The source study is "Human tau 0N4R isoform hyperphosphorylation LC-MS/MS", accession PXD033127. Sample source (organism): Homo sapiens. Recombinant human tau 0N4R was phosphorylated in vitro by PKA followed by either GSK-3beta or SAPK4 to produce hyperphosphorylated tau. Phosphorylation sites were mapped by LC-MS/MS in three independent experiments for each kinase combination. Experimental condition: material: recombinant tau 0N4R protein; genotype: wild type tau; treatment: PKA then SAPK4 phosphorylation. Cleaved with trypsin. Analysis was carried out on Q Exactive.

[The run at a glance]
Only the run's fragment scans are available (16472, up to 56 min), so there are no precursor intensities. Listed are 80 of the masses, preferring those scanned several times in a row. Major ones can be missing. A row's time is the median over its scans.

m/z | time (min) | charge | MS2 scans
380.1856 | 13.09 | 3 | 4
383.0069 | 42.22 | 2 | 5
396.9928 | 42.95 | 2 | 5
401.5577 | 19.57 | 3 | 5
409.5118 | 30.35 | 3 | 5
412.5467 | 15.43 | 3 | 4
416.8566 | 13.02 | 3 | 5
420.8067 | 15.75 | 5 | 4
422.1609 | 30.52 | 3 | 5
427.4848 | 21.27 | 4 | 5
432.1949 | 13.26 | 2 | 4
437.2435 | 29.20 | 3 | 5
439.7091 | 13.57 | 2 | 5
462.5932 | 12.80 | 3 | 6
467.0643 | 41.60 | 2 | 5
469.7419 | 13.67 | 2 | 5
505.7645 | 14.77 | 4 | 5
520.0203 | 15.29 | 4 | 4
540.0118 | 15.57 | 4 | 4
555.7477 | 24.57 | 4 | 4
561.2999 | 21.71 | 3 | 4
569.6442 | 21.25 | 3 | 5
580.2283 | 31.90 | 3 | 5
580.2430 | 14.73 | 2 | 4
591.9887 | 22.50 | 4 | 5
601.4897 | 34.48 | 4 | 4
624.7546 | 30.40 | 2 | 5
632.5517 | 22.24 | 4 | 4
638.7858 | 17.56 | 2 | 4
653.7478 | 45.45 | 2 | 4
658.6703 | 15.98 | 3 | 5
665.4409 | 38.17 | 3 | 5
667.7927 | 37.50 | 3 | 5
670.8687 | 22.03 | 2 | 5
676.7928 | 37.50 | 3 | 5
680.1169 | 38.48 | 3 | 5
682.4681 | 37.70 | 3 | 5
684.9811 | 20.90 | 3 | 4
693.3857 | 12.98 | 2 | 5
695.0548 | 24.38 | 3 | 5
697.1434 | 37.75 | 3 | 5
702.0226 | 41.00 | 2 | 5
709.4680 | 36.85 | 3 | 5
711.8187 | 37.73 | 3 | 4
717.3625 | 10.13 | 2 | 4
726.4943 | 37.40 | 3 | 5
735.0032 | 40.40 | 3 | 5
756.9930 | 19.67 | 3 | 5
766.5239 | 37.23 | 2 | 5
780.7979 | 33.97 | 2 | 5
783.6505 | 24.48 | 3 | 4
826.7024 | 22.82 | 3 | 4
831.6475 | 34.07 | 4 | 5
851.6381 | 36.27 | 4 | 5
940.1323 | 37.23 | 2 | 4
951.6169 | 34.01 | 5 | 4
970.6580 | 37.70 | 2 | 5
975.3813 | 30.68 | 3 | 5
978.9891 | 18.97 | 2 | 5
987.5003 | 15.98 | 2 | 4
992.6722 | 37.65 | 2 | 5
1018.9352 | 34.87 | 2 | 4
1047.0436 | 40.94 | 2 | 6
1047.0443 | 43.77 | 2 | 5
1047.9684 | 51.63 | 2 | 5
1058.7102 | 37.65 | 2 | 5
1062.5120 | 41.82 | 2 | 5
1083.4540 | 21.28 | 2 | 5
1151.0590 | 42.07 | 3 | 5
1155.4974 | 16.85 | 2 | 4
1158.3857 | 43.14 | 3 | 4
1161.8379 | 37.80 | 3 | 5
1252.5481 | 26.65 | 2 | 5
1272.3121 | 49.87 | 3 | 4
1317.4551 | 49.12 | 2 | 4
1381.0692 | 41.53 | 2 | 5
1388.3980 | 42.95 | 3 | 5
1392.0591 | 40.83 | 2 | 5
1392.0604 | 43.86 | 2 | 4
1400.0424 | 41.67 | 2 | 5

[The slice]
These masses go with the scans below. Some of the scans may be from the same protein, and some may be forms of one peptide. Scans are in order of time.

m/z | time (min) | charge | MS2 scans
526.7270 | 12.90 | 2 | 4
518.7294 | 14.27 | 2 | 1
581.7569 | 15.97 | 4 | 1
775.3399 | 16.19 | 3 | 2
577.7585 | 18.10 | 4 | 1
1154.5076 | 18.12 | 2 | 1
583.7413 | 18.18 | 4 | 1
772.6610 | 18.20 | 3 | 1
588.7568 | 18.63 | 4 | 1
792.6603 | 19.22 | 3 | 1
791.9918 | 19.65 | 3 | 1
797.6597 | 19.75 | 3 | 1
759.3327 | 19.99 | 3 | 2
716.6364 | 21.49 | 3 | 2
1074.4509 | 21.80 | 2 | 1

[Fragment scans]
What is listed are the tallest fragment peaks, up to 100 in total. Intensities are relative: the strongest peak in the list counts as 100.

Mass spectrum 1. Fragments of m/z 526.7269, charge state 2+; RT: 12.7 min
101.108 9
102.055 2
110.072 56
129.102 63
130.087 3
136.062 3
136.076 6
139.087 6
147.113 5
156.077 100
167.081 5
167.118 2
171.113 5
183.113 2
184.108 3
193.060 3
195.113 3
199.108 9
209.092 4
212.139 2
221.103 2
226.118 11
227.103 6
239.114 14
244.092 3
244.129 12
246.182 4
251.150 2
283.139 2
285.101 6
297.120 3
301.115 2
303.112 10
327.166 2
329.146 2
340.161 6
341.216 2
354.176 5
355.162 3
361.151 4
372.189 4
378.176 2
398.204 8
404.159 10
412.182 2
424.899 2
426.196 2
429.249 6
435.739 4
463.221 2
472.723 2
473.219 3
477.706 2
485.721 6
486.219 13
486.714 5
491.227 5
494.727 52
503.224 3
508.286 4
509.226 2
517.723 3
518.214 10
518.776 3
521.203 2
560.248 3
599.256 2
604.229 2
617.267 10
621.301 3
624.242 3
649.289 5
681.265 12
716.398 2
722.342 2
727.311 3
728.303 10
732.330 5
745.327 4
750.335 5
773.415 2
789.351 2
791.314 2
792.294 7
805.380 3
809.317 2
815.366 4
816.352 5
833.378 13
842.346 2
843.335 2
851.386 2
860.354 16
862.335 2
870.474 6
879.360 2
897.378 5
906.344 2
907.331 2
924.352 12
Top candidate: KDQGGYTM[+15.9949]H
ID confidence: secure, 99%
From: Microtubule-associated protein tau (MAPT, P10636)
Annotated peaks: 156.08 [y1], 110.07 [Imm-H], 494.73 [parent-CH4SO^2], 860.35 [y8-CH4SO], 239.11 [y2-CH4SO], 833.38 [b8-CH4SO], 924.35 [y8], 244.13 [b2], 681.27 [y6], 226.12 [b2-H2O], 404.16 [y3], 617.27 [y6-CH4SO], 303.11 [y2], 518.21 [parent-NH3^2], 101.11 [a1], 792.29 [y7-NH3], 227.10 [b2-NH3], 285.10 [y2-H2O], 136.08 [Imm-Y], 340.16 [y3-CH4SO], 750.34 [b7], 732.33 [b7-H2O], 649.29 [b6], 897.38 [b8], 354.18 [b3-H2O], 372.19 [b3], 745.33 [y7-CH4SO], 355.16 [b3-NH3], 624.24 [y5], 621.30 [a6], 560.25 [y5-CH4SO], 503.22 [y4-CH4SO], 517.72 [parent-H2O^2], 244.09 [internal-DQ], 879.36 [b8-H2O], 722.34 [a7], 791.31 [y7-H2O], 906.34 [y8-H2O], 412.18 [b4-NH3], 301.12 [internal-DQG], 809.32 [y7], 907.33 [y8-NH3]

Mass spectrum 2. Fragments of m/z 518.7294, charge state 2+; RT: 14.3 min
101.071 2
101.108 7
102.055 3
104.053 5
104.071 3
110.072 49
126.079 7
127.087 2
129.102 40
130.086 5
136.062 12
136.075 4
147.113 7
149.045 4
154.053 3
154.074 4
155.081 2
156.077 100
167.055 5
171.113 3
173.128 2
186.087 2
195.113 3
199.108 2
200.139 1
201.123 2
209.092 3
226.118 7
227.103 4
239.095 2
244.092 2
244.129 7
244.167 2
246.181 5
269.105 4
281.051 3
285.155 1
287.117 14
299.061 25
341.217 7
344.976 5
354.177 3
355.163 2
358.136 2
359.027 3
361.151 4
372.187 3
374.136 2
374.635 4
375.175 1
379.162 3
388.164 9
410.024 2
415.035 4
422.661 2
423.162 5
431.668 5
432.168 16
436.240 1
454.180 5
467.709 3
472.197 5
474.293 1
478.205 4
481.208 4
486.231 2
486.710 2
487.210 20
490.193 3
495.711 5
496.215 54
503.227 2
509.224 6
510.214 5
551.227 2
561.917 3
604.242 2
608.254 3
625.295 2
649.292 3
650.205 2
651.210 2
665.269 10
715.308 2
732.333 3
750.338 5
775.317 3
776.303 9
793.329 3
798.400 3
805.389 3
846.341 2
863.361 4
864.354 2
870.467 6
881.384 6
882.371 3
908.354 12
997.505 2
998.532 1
Against scan 1, the neutral mass is about 15.99 Da lighter. The peaks in common include scan 1's b2, b3, b6, b7 and y1. Moved by the same mass: scan 1's b8 to 881.38, y2 to 287.12, y3 to 388.16, y5 to 608.25, y6 to 665.27.
Top candidate: KDQGGYTMH
ID confidence: secure, 99%
From: Microtubule-associated protein tau (MAPT, P10636)
Annotated peaks: 156.08 [y1], 110.07 [Imm-H], 287.12 [y2], 908.35 [y8], 665.27 [y6], 388.16 [y3], 776.30 [y7-NH3], 101.11 [a1], 226.12 [b2-H2O], 244.13 [b2], 881.38 [b8], 104.05 [Imm-M], 750.34 [b7], 510.21 [parent-NH3^2], 136.08 [Imm-Y], 227.10 [b2-NH3], 269.11 [y2-H2O], 649.29 [b6], 775.32 [y7-H2O], 732.33 [b7-H2O], 379.16 [internal-GGYT], 372.19 [b3], 793.33 [y7], 354.18 [b3-H2O], 608.25 [y5], 864.35 [b8-NH3], 551.23 [y4], 244.09 [internal-DQ], 186.09 [internal-QG], 355.16 [b3-NH3], 486.23 [b5], 358.14 [internal-DQGG], 101.07 [Imm-Q]

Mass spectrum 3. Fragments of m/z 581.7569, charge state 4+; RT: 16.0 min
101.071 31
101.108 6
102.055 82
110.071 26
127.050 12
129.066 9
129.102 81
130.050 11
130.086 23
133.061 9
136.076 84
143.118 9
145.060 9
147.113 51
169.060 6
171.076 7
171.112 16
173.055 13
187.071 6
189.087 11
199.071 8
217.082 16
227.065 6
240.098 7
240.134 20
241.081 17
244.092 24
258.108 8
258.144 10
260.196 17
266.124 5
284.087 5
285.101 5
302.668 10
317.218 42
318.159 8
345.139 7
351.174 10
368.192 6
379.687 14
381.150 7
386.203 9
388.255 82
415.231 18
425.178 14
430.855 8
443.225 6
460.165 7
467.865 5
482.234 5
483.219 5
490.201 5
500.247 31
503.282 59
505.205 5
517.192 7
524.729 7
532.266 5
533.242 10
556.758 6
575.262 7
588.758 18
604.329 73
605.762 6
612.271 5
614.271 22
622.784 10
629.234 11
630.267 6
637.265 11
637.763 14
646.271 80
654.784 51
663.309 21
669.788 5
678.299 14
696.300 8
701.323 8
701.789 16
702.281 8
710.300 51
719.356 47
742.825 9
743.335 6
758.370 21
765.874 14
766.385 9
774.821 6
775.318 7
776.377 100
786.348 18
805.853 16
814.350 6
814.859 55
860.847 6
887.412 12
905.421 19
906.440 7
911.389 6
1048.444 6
Top candidate: unknown

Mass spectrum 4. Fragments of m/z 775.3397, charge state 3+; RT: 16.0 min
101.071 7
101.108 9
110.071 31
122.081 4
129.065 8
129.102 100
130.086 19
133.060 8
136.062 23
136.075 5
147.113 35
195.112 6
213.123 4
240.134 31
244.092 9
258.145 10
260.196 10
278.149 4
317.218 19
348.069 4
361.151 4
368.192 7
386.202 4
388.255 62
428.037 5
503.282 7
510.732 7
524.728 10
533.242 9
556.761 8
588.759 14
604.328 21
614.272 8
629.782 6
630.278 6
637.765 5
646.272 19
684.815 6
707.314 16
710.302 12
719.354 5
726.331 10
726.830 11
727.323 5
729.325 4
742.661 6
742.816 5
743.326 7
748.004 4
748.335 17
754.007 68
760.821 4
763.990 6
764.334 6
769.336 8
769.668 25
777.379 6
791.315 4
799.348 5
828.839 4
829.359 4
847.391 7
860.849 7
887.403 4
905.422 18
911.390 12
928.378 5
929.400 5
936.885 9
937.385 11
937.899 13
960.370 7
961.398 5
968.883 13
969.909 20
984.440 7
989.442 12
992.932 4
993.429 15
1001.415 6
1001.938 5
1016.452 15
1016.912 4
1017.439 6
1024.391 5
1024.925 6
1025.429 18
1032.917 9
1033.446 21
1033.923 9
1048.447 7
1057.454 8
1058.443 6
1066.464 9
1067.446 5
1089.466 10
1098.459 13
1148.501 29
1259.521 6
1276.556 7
Top candidate: none found

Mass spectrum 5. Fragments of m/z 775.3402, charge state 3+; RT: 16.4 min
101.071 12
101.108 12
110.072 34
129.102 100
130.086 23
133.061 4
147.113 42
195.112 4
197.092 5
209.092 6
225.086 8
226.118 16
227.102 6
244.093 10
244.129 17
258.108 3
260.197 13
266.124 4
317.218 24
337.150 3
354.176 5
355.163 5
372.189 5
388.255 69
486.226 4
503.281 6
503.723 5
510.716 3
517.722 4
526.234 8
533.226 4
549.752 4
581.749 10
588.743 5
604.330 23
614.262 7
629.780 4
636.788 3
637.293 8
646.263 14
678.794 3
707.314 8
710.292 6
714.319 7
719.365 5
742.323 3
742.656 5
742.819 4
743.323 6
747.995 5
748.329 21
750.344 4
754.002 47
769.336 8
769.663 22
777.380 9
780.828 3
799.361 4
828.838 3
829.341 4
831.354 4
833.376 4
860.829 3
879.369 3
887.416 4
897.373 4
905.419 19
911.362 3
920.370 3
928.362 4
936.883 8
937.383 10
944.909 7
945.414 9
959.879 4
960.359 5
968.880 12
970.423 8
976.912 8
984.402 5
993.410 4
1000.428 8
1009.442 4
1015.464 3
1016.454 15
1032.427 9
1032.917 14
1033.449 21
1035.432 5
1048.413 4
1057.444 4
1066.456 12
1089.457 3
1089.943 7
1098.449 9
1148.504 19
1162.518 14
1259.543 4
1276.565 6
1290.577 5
Top candidate: not identified

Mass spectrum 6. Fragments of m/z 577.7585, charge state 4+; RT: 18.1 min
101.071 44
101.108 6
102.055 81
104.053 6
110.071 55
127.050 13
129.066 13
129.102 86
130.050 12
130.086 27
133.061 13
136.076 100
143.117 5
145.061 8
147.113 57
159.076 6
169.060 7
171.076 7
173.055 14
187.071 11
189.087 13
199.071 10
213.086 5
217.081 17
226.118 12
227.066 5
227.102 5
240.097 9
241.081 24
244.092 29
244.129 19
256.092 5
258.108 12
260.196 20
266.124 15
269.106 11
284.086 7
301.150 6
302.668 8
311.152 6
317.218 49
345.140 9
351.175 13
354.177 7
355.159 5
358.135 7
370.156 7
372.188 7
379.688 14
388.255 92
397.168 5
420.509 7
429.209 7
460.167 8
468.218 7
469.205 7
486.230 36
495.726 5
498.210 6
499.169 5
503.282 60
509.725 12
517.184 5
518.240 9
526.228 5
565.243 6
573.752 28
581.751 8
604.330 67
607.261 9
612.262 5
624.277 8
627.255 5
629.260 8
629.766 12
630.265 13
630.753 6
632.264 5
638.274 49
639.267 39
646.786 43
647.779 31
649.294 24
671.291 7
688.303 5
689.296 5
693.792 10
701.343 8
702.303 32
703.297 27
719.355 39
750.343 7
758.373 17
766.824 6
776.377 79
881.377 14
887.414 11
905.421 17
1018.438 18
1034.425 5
Top candidate: no peptide assigned

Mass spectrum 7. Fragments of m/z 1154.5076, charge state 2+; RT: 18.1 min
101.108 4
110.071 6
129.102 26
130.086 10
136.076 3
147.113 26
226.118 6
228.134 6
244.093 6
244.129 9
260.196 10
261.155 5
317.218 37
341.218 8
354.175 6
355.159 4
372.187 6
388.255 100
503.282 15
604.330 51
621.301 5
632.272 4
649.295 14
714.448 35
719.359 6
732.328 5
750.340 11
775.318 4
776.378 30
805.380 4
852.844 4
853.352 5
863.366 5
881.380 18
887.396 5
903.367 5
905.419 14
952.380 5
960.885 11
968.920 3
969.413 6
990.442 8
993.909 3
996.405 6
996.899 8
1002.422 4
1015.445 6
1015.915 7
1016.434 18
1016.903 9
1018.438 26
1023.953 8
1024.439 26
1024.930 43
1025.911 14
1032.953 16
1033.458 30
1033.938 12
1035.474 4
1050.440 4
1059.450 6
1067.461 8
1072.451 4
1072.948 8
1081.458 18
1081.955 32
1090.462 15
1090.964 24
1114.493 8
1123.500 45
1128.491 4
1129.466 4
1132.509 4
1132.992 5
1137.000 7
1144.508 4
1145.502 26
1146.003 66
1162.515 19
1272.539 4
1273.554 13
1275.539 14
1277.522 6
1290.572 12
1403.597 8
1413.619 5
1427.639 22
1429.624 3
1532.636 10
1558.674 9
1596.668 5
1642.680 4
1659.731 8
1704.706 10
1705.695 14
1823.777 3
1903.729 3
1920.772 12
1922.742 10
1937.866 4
Top candidate: unidentified

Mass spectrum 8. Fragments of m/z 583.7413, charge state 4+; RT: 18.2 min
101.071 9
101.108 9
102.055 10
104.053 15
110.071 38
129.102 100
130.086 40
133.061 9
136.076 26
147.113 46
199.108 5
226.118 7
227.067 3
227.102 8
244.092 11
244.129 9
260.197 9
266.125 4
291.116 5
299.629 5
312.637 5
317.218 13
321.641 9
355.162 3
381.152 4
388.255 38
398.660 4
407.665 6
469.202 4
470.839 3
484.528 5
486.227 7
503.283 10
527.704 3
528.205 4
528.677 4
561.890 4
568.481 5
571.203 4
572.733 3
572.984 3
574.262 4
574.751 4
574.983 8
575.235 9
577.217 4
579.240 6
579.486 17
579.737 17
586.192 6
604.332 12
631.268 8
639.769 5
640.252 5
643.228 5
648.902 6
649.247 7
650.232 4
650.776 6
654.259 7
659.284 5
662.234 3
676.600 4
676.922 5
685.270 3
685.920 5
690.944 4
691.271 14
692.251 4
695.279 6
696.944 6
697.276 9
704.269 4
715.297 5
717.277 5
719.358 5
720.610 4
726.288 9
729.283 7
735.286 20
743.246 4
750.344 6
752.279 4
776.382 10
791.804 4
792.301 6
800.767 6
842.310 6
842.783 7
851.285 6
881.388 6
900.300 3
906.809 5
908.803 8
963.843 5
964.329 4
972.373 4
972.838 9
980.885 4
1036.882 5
Compared with scan 2, the neutral mass is about 1295.49 Da heavier. The peaks in common include scan 2's b2, b5, b7 and b8.
Top candidate: KDQGGYTMHQDQEGDTDAGLK and a calcium ion in place of two protons (+37.947 Da), position not fixed by the fragments
ID confidence: probable, 90%
From: Microtubule-associated protein tau (MAPT, P10636)
Annotated peaks: 129.10 [y1-H2O], 147.11 [y1], 130.09 [y1-NH3], 110.07 [Imm-H], 388.26 [y4], 136.08 [Imm-Y], 735.29 [y20^3], 579.74 [parent-NH3^4+i], 579.49 [parent-NH3^4], 104.05 [Imm-M], 317.22 [y3], 604.33 [y6], 244.09 [internal-DQ], 503.28 [y5], 102.06 [Imm-E], 776.38 [y8], 244.13 [b2], 726.29 [y13^2], 260.20 [y2], 101.07 [Imm-Q], 101.11 [a1], 697.28 [y19^3+i], 227.10 [b2-NH3], 226.12 [b2-H2O], 654.26 [y18^3], 486.23 [b5], 649.25 [y12-NH3^2], 729.28 [b20^3], 750.34 [b7], 881.39 [b8], 696.94 [y19^3], 792.30 [y14^2+i], 579.24 [parent-H2O^4], 648.90 [b17^3], 1036.88 [b19^2], 719.36 [y7], 717.28 [y13-H2O^2], 484.53 [y13^3], 963.84 [b17-H2O^2], 964.33 [b17-NH3^2], 980.89 [y18^2], 266.13 [internal-HQ], 791.80 [y14^2], 972.37 [y18-NH3^2], 561.89 [y15^3], 469.20 [b5-NH3], 528.21 [y14^3], 650.23 [b11^2], 355.16 [b3-NH3]

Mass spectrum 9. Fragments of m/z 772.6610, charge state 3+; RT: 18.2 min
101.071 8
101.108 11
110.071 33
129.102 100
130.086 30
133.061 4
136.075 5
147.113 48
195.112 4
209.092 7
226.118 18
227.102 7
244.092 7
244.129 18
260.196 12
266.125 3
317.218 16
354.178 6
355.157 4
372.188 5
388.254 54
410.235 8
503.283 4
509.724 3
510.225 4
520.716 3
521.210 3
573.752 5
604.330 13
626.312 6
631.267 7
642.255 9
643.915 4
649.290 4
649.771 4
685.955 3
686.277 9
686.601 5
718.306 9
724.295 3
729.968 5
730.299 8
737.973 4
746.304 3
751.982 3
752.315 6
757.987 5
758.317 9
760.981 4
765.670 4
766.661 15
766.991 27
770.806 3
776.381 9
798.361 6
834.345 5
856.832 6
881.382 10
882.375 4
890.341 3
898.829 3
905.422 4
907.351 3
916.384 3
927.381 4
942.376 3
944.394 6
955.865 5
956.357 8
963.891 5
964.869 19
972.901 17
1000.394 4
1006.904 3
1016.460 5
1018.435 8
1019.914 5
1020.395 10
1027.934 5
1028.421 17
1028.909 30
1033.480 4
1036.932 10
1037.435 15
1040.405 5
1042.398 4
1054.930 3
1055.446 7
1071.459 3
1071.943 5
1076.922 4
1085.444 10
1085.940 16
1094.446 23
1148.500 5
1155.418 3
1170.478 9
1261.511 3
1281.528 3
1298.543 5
Top candidate: unassigned

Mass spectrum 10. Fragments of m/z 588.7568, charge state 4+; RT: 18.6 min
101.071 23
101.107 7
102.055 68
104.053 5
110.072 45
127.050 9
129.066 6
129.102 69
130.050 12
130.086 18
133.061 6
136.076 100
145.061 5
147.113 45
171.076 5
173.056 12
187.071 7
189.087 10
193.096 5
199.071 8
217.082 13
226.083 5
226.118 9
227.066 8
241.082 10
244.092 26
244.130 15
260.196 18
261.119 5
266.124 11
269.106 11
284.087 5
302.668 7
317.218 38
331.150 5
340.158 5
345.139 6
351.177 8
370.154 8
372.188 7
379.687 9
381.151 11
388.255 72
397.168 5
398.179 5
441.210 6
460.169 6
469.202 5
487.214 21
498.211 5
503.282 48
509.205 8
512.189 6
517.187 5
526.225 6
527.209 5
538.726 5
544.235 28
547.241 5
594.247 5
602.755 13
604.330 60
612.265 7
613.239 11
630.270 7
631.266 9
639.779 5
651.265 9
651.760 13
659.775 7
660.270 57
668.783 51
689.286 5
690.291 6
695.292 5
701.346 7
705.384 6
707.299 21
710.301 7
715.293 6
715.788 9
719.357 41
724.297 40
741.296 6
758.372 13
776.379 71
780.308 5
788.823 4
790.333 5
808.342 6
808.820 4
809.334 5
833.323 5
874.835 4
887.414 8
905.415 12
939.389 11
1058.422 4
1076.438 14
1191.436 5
Top candidate: not identified

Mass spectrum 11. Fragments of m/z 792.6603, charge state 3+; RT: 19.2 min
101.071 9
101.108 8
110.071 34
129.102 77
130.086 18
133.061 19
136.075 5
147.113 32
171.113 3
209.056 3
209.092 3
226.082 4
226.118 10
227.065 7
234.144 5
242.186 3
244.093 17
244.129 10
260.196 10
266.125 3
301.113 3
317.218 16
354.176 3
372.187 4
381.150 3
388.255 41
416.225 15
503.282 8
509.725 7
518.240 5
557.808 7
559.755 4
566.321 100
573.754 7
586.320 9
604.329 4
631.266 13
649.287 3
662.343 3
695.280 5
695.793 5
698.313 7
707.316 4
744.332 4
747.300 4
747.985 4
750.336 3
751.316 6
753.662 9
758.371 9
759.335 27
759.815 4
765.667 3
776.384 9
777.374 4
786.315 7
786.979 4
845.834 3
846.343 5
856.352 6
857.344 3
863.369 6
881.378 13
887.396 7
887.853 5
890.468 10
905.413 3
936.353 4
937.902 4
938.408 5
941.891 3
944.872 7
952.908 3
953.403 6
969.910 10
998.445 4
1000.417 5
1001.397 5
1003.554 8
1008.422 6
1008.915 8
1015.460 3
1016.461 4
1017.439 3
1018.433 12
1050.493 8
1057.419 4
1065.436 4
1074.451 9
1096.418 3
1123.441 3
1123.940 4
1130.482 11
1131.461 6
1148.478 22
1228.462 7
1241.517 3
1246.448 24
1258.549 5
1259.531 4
Top candidate: KDQGGYTMHQDQEGDT[+79.9663]DAGLK via the M+2 peak
ID confidence: secure, 99%
From: Microtubule-associated protein tau (MAPT, P10636)
Annotated peaks: 129.10 [y1-H2O], 388.26 [y4], 110.07 [Imm-H], 147.11 [y1], 759.34 [parent-H3PO4^3], 130.09 [y1-NH3], 244.09 [internal-DQ], 317.22 [y3], 881.38 [b8], 631.27 [b11^2], 1018.43 [b9], 1130.48 [y11-H3PO4], 226.12 [b2-H2O], 260.20 [y2], 244.13 [b2], 586.32 [y6-H3PO4], 758.37 [y8-H3PO4], 1074.45 [y20-H3PO4^2], 101.07 [Imm-Q], 101.11 [a1], 503.28 [y5], 1008.92 [b19-H3PO4^2], 573.75 [b10^2], 786.32 [parent-NH3^3], 944.87 [y16^2], 1228.46 [y11], 509.73 [b9^2], 698.31 [y13-H3PO4^2], 856.35 [y8], 953.40 [y18-H3PO4^2+i], 863.37 [b8-H2O], 1000.42 [b9-H2O], 136.08 [Imm-Y], 1258.55 [y12-H3PO4], 1123.94 [y20^2+i], 1057.42 [y19-NH3^2], 747.30 [y13^2], 759.82 [b13^2], 372.19 [b3], 1065.44 [b20-H3PO4^2], 936.35 [b16^2], 1016.46 [y10-H3PO4+i], 171.11 [internal-GL], 649.29 [b6], 266.13 [internal-HQ], 845.83 [b15^2], 354.18 [b3-H2O], 1096.42 [y10-NH3], 242.19 [y2-H2O], 952.91 [y18-H3PO4^2], 1015.46 [y10-H3PO4], 301.11 [internal-DQG], 750.34 [b7], 381.15 [internal-HQD], 1123.44 [y20^2]

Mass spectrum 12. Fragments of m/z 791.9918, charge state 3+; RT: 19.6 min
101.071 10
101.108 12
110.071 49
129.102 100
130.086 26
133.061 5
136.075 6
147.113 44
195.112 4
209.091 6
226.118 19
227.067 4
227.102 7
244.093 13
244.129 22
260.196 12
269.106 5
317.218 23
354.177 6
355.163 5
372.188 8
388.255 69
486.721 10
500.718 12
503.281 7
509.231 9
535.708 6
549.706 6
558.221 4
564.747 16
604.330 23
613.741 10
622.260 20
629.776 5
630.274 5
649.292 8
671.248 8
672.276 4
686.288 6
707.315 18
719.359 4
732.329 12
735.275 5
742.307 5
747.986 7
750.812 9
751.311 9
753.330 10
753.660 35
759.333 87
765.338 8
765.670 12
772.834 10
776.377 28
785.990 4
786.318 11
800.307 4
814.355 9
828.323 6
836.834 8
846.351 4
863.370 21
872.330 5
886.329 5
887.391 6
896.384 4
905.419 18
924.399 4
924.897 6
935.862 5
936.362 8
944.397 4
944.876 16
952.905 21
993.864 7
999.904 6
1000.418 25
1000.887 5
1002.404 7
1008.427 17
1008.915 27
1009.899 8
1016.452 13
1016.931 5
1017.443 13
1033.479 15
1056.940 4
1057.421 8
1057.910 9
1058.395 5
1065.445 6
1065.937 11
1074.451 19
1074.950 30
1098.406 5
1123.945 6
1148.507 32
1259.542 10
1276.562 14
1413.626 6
Relative to scan 8, this peptide measures about 42.02 Da heavier. Recurring here: that scan's y1, y2, y3, y4, y5, y6, y7 and y8. Moved by the same mass, divided by the ion's charge: that scan's b11^2 to 671.25.
Top candidate: KDQGGYT[+79.9663]MHQDQEGDTDAGLK
ID confidence: secure, 99%
From: Microtubule-associated protein tau (MAPT, P10636)
Annotated peaks: 129.10 [y1-H2O], 759.33 [parent-H3PO4^3], 388.26 [y4], 110.07 [Imm-H], 147.11 [y1], 1148.51 [y11], 1074.95 [y20-H3PO4^2+i], 776.38 [y8], 130.09 [y1-NH3], 317.22 [y3], 604.33 [y6], 244.13 [b2], 952.91 [y18-H3PO4^2], 863.37 [b8-H3PO4], 622.26 [b11-H3PO4^2], 1074.45 [y20-H3PO4^2], 226.12 [b2-H2O], 707.32 [y13^2], 905.42 [y9], 564.75 [b10-H3PO4^2], 944.88 [y16^2], 1033.48 [y10], 1276.56 [y12], 244.09 [internal-DQ], 1016.45 [y10-NH3], 732.33 [b7-H3PO4], 260.20 [y2], 500.72 [b9-H3PO4^2], 101.11 [a1], 786.32 [parent-NH3^3], 1259.54 [y12-NH3], 772.83 [y14^2], 613.74 [b10^2], 101.07 [Imm-Q], 751.31 [b13-H3PO4^2+i], 750.81 [b13-H3PO4^2], 814.36 [y15-H3PO4^2], 671.25 [b11^2], 372.19 [b3], 836.83 [b15-H3PO4^2], 936.36 [y16-H2O^2+i], 649.29 [b6], 227.10 [b2-NH3], 993.86 [b17^2], 503.28 [y5], 354.18 [b3-H2O], 686.29 [b12-H3PO4^2], 1413.63 [y13], 549.71 [b9^2], 136.08 [Imm-Y], 1065.45 [b20-H3PO4^2], 924.90 [y17-H3PO4^2+i], 630.27 [y12-NH3^2], 1098.41 [b9], 269.11 [internal-MH], 735.28 [b12^2], 355.16 [b3-NH3], 1016.93 [y19-H3PO4^2], 935.86 [y16-H2O^2], 629.78 [y12-H2O^2], 785.99 [parent-H2O^3], 719.36 [y7], 924.40 [y17-H3PO4^2]

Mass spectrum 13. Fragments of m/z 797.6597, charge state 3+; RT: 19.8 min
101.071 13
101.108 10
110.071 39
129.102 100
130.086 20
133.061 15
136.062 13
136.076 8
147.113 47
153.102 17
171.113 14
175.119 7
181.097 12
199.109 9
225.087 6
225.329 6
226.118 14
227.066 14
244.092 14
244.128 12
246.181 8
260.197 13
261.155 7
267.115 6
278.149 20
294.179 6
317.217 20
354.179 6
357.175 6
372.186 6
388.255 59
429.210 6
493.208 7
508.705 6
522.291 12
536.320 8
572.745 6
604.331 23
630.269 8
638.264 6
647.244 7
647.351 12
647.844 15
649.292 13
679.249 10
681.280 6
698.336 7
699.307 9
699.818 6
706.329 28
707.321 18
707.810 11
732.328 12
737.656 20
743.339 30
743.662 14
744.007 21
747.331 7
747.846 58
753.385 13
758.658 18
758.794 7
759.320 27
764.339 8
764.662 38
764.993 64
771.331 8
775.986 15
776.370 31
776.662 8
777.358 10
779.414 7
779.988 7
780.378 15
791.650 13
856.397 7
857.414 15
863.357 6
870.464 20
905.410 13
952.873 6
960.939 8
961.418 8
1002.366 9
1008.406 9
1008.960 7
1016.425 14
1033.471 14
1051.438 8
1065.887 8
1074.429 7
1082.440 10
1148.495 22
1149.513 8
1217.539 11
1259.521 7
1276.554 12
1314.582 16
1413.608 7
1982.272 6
Top candidate: KDQGGYT[+79.9663]M[+15.9949]HQDQEGDTDAGLK via the M+1 peak
ID confidence: secure, 98%
From: Microtubule-associated protein tau (MAPT, P10636)
Annotated peaks: 129.10 [y1-H2O], 764.99 [parent-H3PO4^3+i], 388.26 [y4], 147.11 [y1], 110.07 [Imm-H], 764.66 [parent-H3PO4^3], 776.37 [y8], 604.33 [y6], 1148.50 [y11], 317.22 [y3], 130.09 [y1-NH3], 707.32 [y13^2], 775.99 [parent-CH4SO^3], 244.09 [internal-DAG], 1033.47 [y10], 226.12 [b2-H2O], 1016.43 [b9-H3PO4], 649.29 [b6], 905.41 [y9], 101.07 [Imm-Q], 791.65 [parent-NH3^3], 260.20 [y2], 1276.55 [y12], 732.33 [b7-H3PO4], 244.13 [b2], 101.11 [a1], 679.25 [b11^2], 1082.44 [y20-H3PO4^2], 630.27 [b11-H3PO4^2], 1065.89 [b19^2], 136.08 [Imm-Y], 1413.61 [y13], 1259.52 [b11-H3PO4], 354.18 [b3-H2O], 429.21 [b4], 952.87 [y16^2], 357.18 [internal-DAGL], 372.19 [b3], 572.75 [b10-H3PO4^2]

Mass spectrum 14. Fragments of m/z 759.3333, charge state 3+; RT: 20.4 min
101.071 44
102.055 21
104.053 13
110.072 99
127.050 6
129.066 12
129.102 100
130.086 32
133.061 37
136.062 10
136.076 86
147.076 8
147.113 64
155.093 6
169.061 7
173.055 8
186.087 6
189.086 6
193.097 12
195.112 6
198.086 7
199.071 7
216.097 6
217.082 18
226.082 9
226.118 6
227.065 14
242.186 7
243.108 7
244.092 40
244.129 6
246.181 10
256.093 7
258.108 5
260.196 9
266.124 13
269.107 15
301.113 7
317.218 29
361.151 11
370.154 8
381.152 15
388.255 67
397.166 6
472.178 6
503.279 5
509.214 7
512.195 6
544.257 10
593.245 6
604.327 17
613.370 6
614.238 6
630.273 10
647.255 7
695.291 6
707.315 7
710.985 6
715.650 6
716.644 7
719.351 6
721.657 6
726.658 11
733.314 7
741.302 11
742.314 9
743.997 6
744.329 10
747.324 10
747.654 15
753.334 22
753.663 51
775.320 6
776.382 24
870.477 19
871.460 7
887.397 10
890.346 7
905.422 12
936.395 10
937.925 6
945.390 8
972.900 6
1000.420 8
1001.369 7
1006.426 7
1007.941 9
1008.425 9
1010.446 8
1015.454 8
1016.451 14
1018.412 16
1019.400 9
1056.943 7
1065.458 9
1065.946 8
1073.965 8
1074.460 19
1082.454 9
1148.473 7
Top candidate: KDQGGYT[-18.0106]MHQDQEGDTDAGLK
ID confidence: outside chance, 35%
Alternative assignments: KD[-18.0106]QGGYTMHQDQEGDTDAGLK (outside chance, 25%); KDQGGYTMHQD[-18.0106]QEGDTDAGLK (outside chance, 10%)
From: Microtubule-associated protein tau (MAPT, P10636), if the peptide is right
Annotated peaks for the first candidate: 129.10 [y1-H2O], 110.07 [Imm-H], 136.08 [Imm-Y], 388.26 [y4], 147.11 [y1], 753.66 [parent-NH3^3], 101.07 [Imm-Q], 244.09 [internal-DQ], 130.09 [y1-NH3], 317.22 [y3], 776.38 [y8], 753.33 [parent-H2O^3], 102.06 [Imm-E], 1074.46 [y20^2], 217.08 [internal-DT], 604.33 [y6], 381.15 [internal-HQD], 269.11 [internal-MH], 1016.45 [y10-NH3], 266.12 [internal-HQ], 104.05 [Imm-M], 905.42 [y9], 129.07 [internal-AG], 361.15 [internal-GGYT[-18.0106]], 887.40 [y9-H2O], 630.27 [y12-NH3^2], 1008.43 [y19-NH3^2], 260.20 [y2], 1007.94 [y19-H2O^2], 1065.46 [b20^2], 173.06 [internal-GD], 1015.45 [y10-H2O], 1000.42 [b9], 1065.95 [y20-NH3^2], 199.07 [internal-DT-H2O], 242.19 [y2-H2O], 1056.94 [b20-NH3^2], 301.11 [internal-DQG], 707.32 [y13^2], 243.11 [internal-QGG], 189.09 [internal-DT-CO], 397.17 [internal-MHQ], 226.12 [b2-H2O], 719.35 [y7], 216.10 [internal-DQ-CO], 244.13 [b2], 512.20 [internal-MHQD], 186.09 [internal-QG], 258.11 [internal-QE], 503.28 [y5]

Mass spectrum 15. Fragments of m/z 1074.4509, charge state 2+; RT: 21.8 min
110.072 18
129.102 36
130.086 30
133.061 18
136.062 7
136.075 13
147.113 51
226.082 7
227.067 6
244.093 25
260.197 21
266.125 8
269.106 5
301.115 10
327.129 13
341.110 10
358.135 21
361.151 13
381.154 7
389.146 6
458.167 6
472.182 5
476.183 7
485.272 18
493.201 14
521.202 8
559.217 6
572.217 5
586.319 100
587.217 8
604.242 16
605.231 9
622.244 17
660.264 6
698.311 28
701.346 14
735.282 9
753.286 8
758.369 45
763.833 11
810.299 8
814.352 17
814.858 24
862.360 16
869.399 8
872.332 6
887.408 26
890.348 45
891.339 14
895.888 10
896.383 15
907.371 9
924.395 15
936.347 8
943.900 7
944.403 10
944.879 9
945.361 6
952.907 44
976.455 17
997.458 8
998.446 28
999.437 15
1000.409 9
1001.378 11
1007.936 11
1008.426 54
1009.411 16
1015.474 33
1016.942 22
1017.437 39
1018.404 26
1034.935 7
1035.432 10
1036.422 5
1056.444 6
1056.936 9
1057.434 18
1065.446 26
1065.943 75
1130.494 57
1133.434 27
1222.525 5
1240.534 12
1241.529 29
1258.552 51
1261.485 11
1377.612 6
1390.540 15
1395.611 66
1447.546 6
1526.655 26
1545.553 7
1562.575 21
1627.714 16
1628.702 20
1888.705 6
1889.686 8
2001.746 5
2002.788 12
Top candidate: DQGGYTMHQDQEGDTD[-18.0106]AGLK
ID confidence: probable, 85%
From: Microtubule-associated protein tau (MAPT, P10636)
Annotated peaks: 586.32 [y6], 1065.94 [parent-NH3^2], 1395.61 [y13], 1130.49 [y11], 1008.43 [y19-NH3^2], 147.11 [y1], 1258.55 [y12], 758.37 [y8], 890.35 [b8], 952.91 [y18^2], 1017.44 [y19^2+i], 129.10 [y1-H2O], 1015.47 [y10], 130.09 [y1-NH3], 1241.53 [y12-NH3], 998.45 [y10-NH3], 698.31 [y13^2], 1133.43 [b10], 1018.40 [b9], 887.41 [y9], 1065.45 [parent-H2O^2], 1526.66 [y14], 244.09 [b2], 814.86 [y15^2+i], 1016.94 [y19^2], 358.14 [b4], 260.20 [y2], 1562.58 [b14], 110.07 [Imm-H], 485.27 [y5], 622.24 [b6], 814.35 [y15^2], 1627.71 [y15], 604.24 [b6-H2O], 1390.54 [b12], 924.40 [y17^2], 896.38 [y16^2+i], 493.20 [a5], 701.35 [y7], 327.13 [internal-TD[-18.0106]AG], 136.08 [Imm-Y], 1240.53 [y12-H2O], 1007.94 [y19-H2O^2], 1261.49 [b11], 763.83 [y14^2], 895.89 [y16^2], 301.12 [b3], 341.11 [b4-NH3], 944.40 [y18-NH3^2], 735.28 [b7-H2O], 936.35 [b18-NH3^2], 521.20 [b5], 753.29 [b7], 266.13 [internal-HQ], 997.46 [y10-H2O], 869.40 [y9-H2O], 381.15 [internal-HQD], 943.90 [y18-H2O^2], 1545.55 [b14-NH3], 226.08 [b2-H2O], 1888.71 [b18], 227.07 [b2-NH3], 1377.61 [y13-H2O], 872.33 [b8-H2O], 1447.55 [b13], 269.11 [internal-MH]

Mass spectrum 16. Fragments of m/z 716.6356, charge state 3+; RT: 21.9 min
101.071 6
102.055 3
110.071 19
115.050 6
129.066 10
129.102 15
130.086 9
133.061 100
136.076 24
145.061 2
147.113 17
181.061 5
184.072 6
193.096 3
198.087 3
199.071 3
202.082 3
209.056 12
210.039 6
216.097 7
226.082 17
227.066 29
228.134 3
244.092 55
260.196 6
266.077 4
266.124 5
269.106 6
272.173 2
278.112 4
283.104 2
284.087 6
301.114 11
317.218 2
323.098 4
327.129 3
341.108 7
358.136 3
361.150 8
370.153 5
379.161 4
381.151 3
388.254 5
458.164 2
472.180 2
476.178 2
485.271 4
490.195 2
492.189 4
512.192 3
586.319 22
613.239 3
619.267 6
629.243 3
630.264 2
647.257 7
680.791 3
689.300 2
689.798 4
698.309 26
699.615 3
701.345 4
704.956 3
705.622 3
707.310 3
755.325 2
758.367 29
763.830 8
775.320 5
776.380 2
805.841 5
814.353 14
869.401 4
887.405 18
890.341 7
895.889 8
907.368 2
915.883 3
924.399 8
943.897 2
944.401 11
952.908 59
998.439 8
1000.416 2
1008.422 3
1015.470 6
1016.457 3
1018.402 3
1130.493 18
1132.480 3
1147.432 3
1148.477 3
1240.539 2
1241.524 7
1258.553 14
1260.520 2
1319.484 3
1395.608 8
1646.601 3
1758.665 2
Same neutral mass as scan 15, at another charge and at about the same time. Shared peaks include that scan's y12, y13, y13^2, y14^2, y15^2, y16^2, y17^2 and y18^2.
Top candidate: DQGGYTMHQDQEGDTD[-18.0106]AGLK
ID confidence: favoured, 80%
Alternative assignments: DQGGYTMHQDQEGDT[-18.0106]DAGLK (outside chance, 5%)
From: Microtubule-associated protein tau (MAPT, P10636)
Annotated peaks for the first candidate: 952.91 [y18^2], 244.09 [b2], 758.37 [y8], 227.07 [b2-NH3], 698.31 [y13^2], 136.08 [Imm-Y], 586.32 [y6], 110.07 [Imm-H], 887.41 [y9], 1130.49 [y11], 147.11 [y1], 226.08 [b2-H2O], 129.10 [y1-H2O], 814.35 [y15^2], 1258.55 [y12], 944.40 [y18-NH3^2], 301.11 [b3], 129.07 [internal-AG], 130.09 [y1-NH3], 998.44 [y10-NH3], 924.40 [y17^2], 895.89 [y16^2], 763.83 [y14^2], 1395.61 [y13], 1241.52 [y12-NH3], 216.10 [a2], 890.34 [b8], 341.11 [b4-NH3], 1015.47 [y10], 101.07 [Imm-Q], 269.11 [internal-MH], 284.09 [b3-NH3], 115.05 [internal-GG], 260.20 [y2], 266.12 [internal-HQ], 181.06 [internal-TD[-18.0106]-H2O], 805.84 [y15-NH3^2], 388.25 [y4], 370.15 [internal-TMH], 379.16 [internal-GGYT], 701.35 [y7], 689.80 [y13-NH3^2], 869.40 [y9-H2O], 278.11 [internal-GGY], 485.27 [y5], 199.07 [internal-TD[-18.0106]], 102.06 [Imm-E], 1018.40 [b9], 327.13 [internal-TD[-18.0106]AG], 381.15 [internal-HQD], 358.14 [b4], 1646.60 [b15-NH3], 1008.42 [y19-NH3^2], 915.88 [y17-NH3^2], 512.19 [internal-MHQD], 317.22 [y3], 943.90 [y18-H2O^2], 283.10 [b3-H2O], 1240.54 [y12-H2O], 689.30 [y13-H2O^2]

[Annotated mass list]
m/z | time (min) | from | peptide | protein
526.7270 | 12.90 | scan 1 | KDQGGYTM[+15.9949]H | MAPT
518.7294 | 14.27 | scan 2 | KDQGGYTMH | MAPT
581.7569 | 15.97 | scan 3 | no label | -
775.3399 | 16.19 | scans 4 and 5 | no label | -
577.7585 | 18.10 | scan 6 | no label | -
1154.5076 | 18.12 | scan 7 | no label | -
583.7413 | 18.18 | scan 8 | KDQGGYTMHQDQEGDTDAGLK and a calcium ion in place of two protons (+37.947 Da), position not fixed by the fragments | MAPT
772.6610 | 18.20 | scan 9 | no label | -
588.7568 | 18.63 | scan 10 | no label | -
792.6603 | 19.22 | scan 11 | KDQGGYTMHQDQEGDT[+79.9663]DAGLK via the M+2 peak | MAPT
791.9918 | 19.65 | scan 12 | KDQGGYT[+79.9663]MHQDQEGDTDAGLK | MAPT
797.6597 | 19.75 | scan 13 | KDQGGYT[+79.9663]M[+15.9949]HQDQEGDTDAGLK via the M+1 peak | MAPT
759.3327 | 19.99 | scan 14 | KDQGGYT[-18.0106]MHQDQEGDTDAGLK (only a guess) | MAPT, if the peptide is right
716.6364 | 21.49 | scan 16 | DQGGYTMHQDQEGDTD[-18.0106]AGLK (site uncertain) | MAPT
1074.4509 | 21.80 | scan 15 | DQGGYTMHQDQEGDTD[-18.0106]AGLK | MAPT

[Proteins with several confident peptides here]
- Scans 1, 2, 8, 11, 12, 13, 15 and 16: 3 peptides of Microtubule-associated protein tau (MAPT, P10636). These scans cover residues 24-44 of its 758 residues. Scan 14 may belong here too.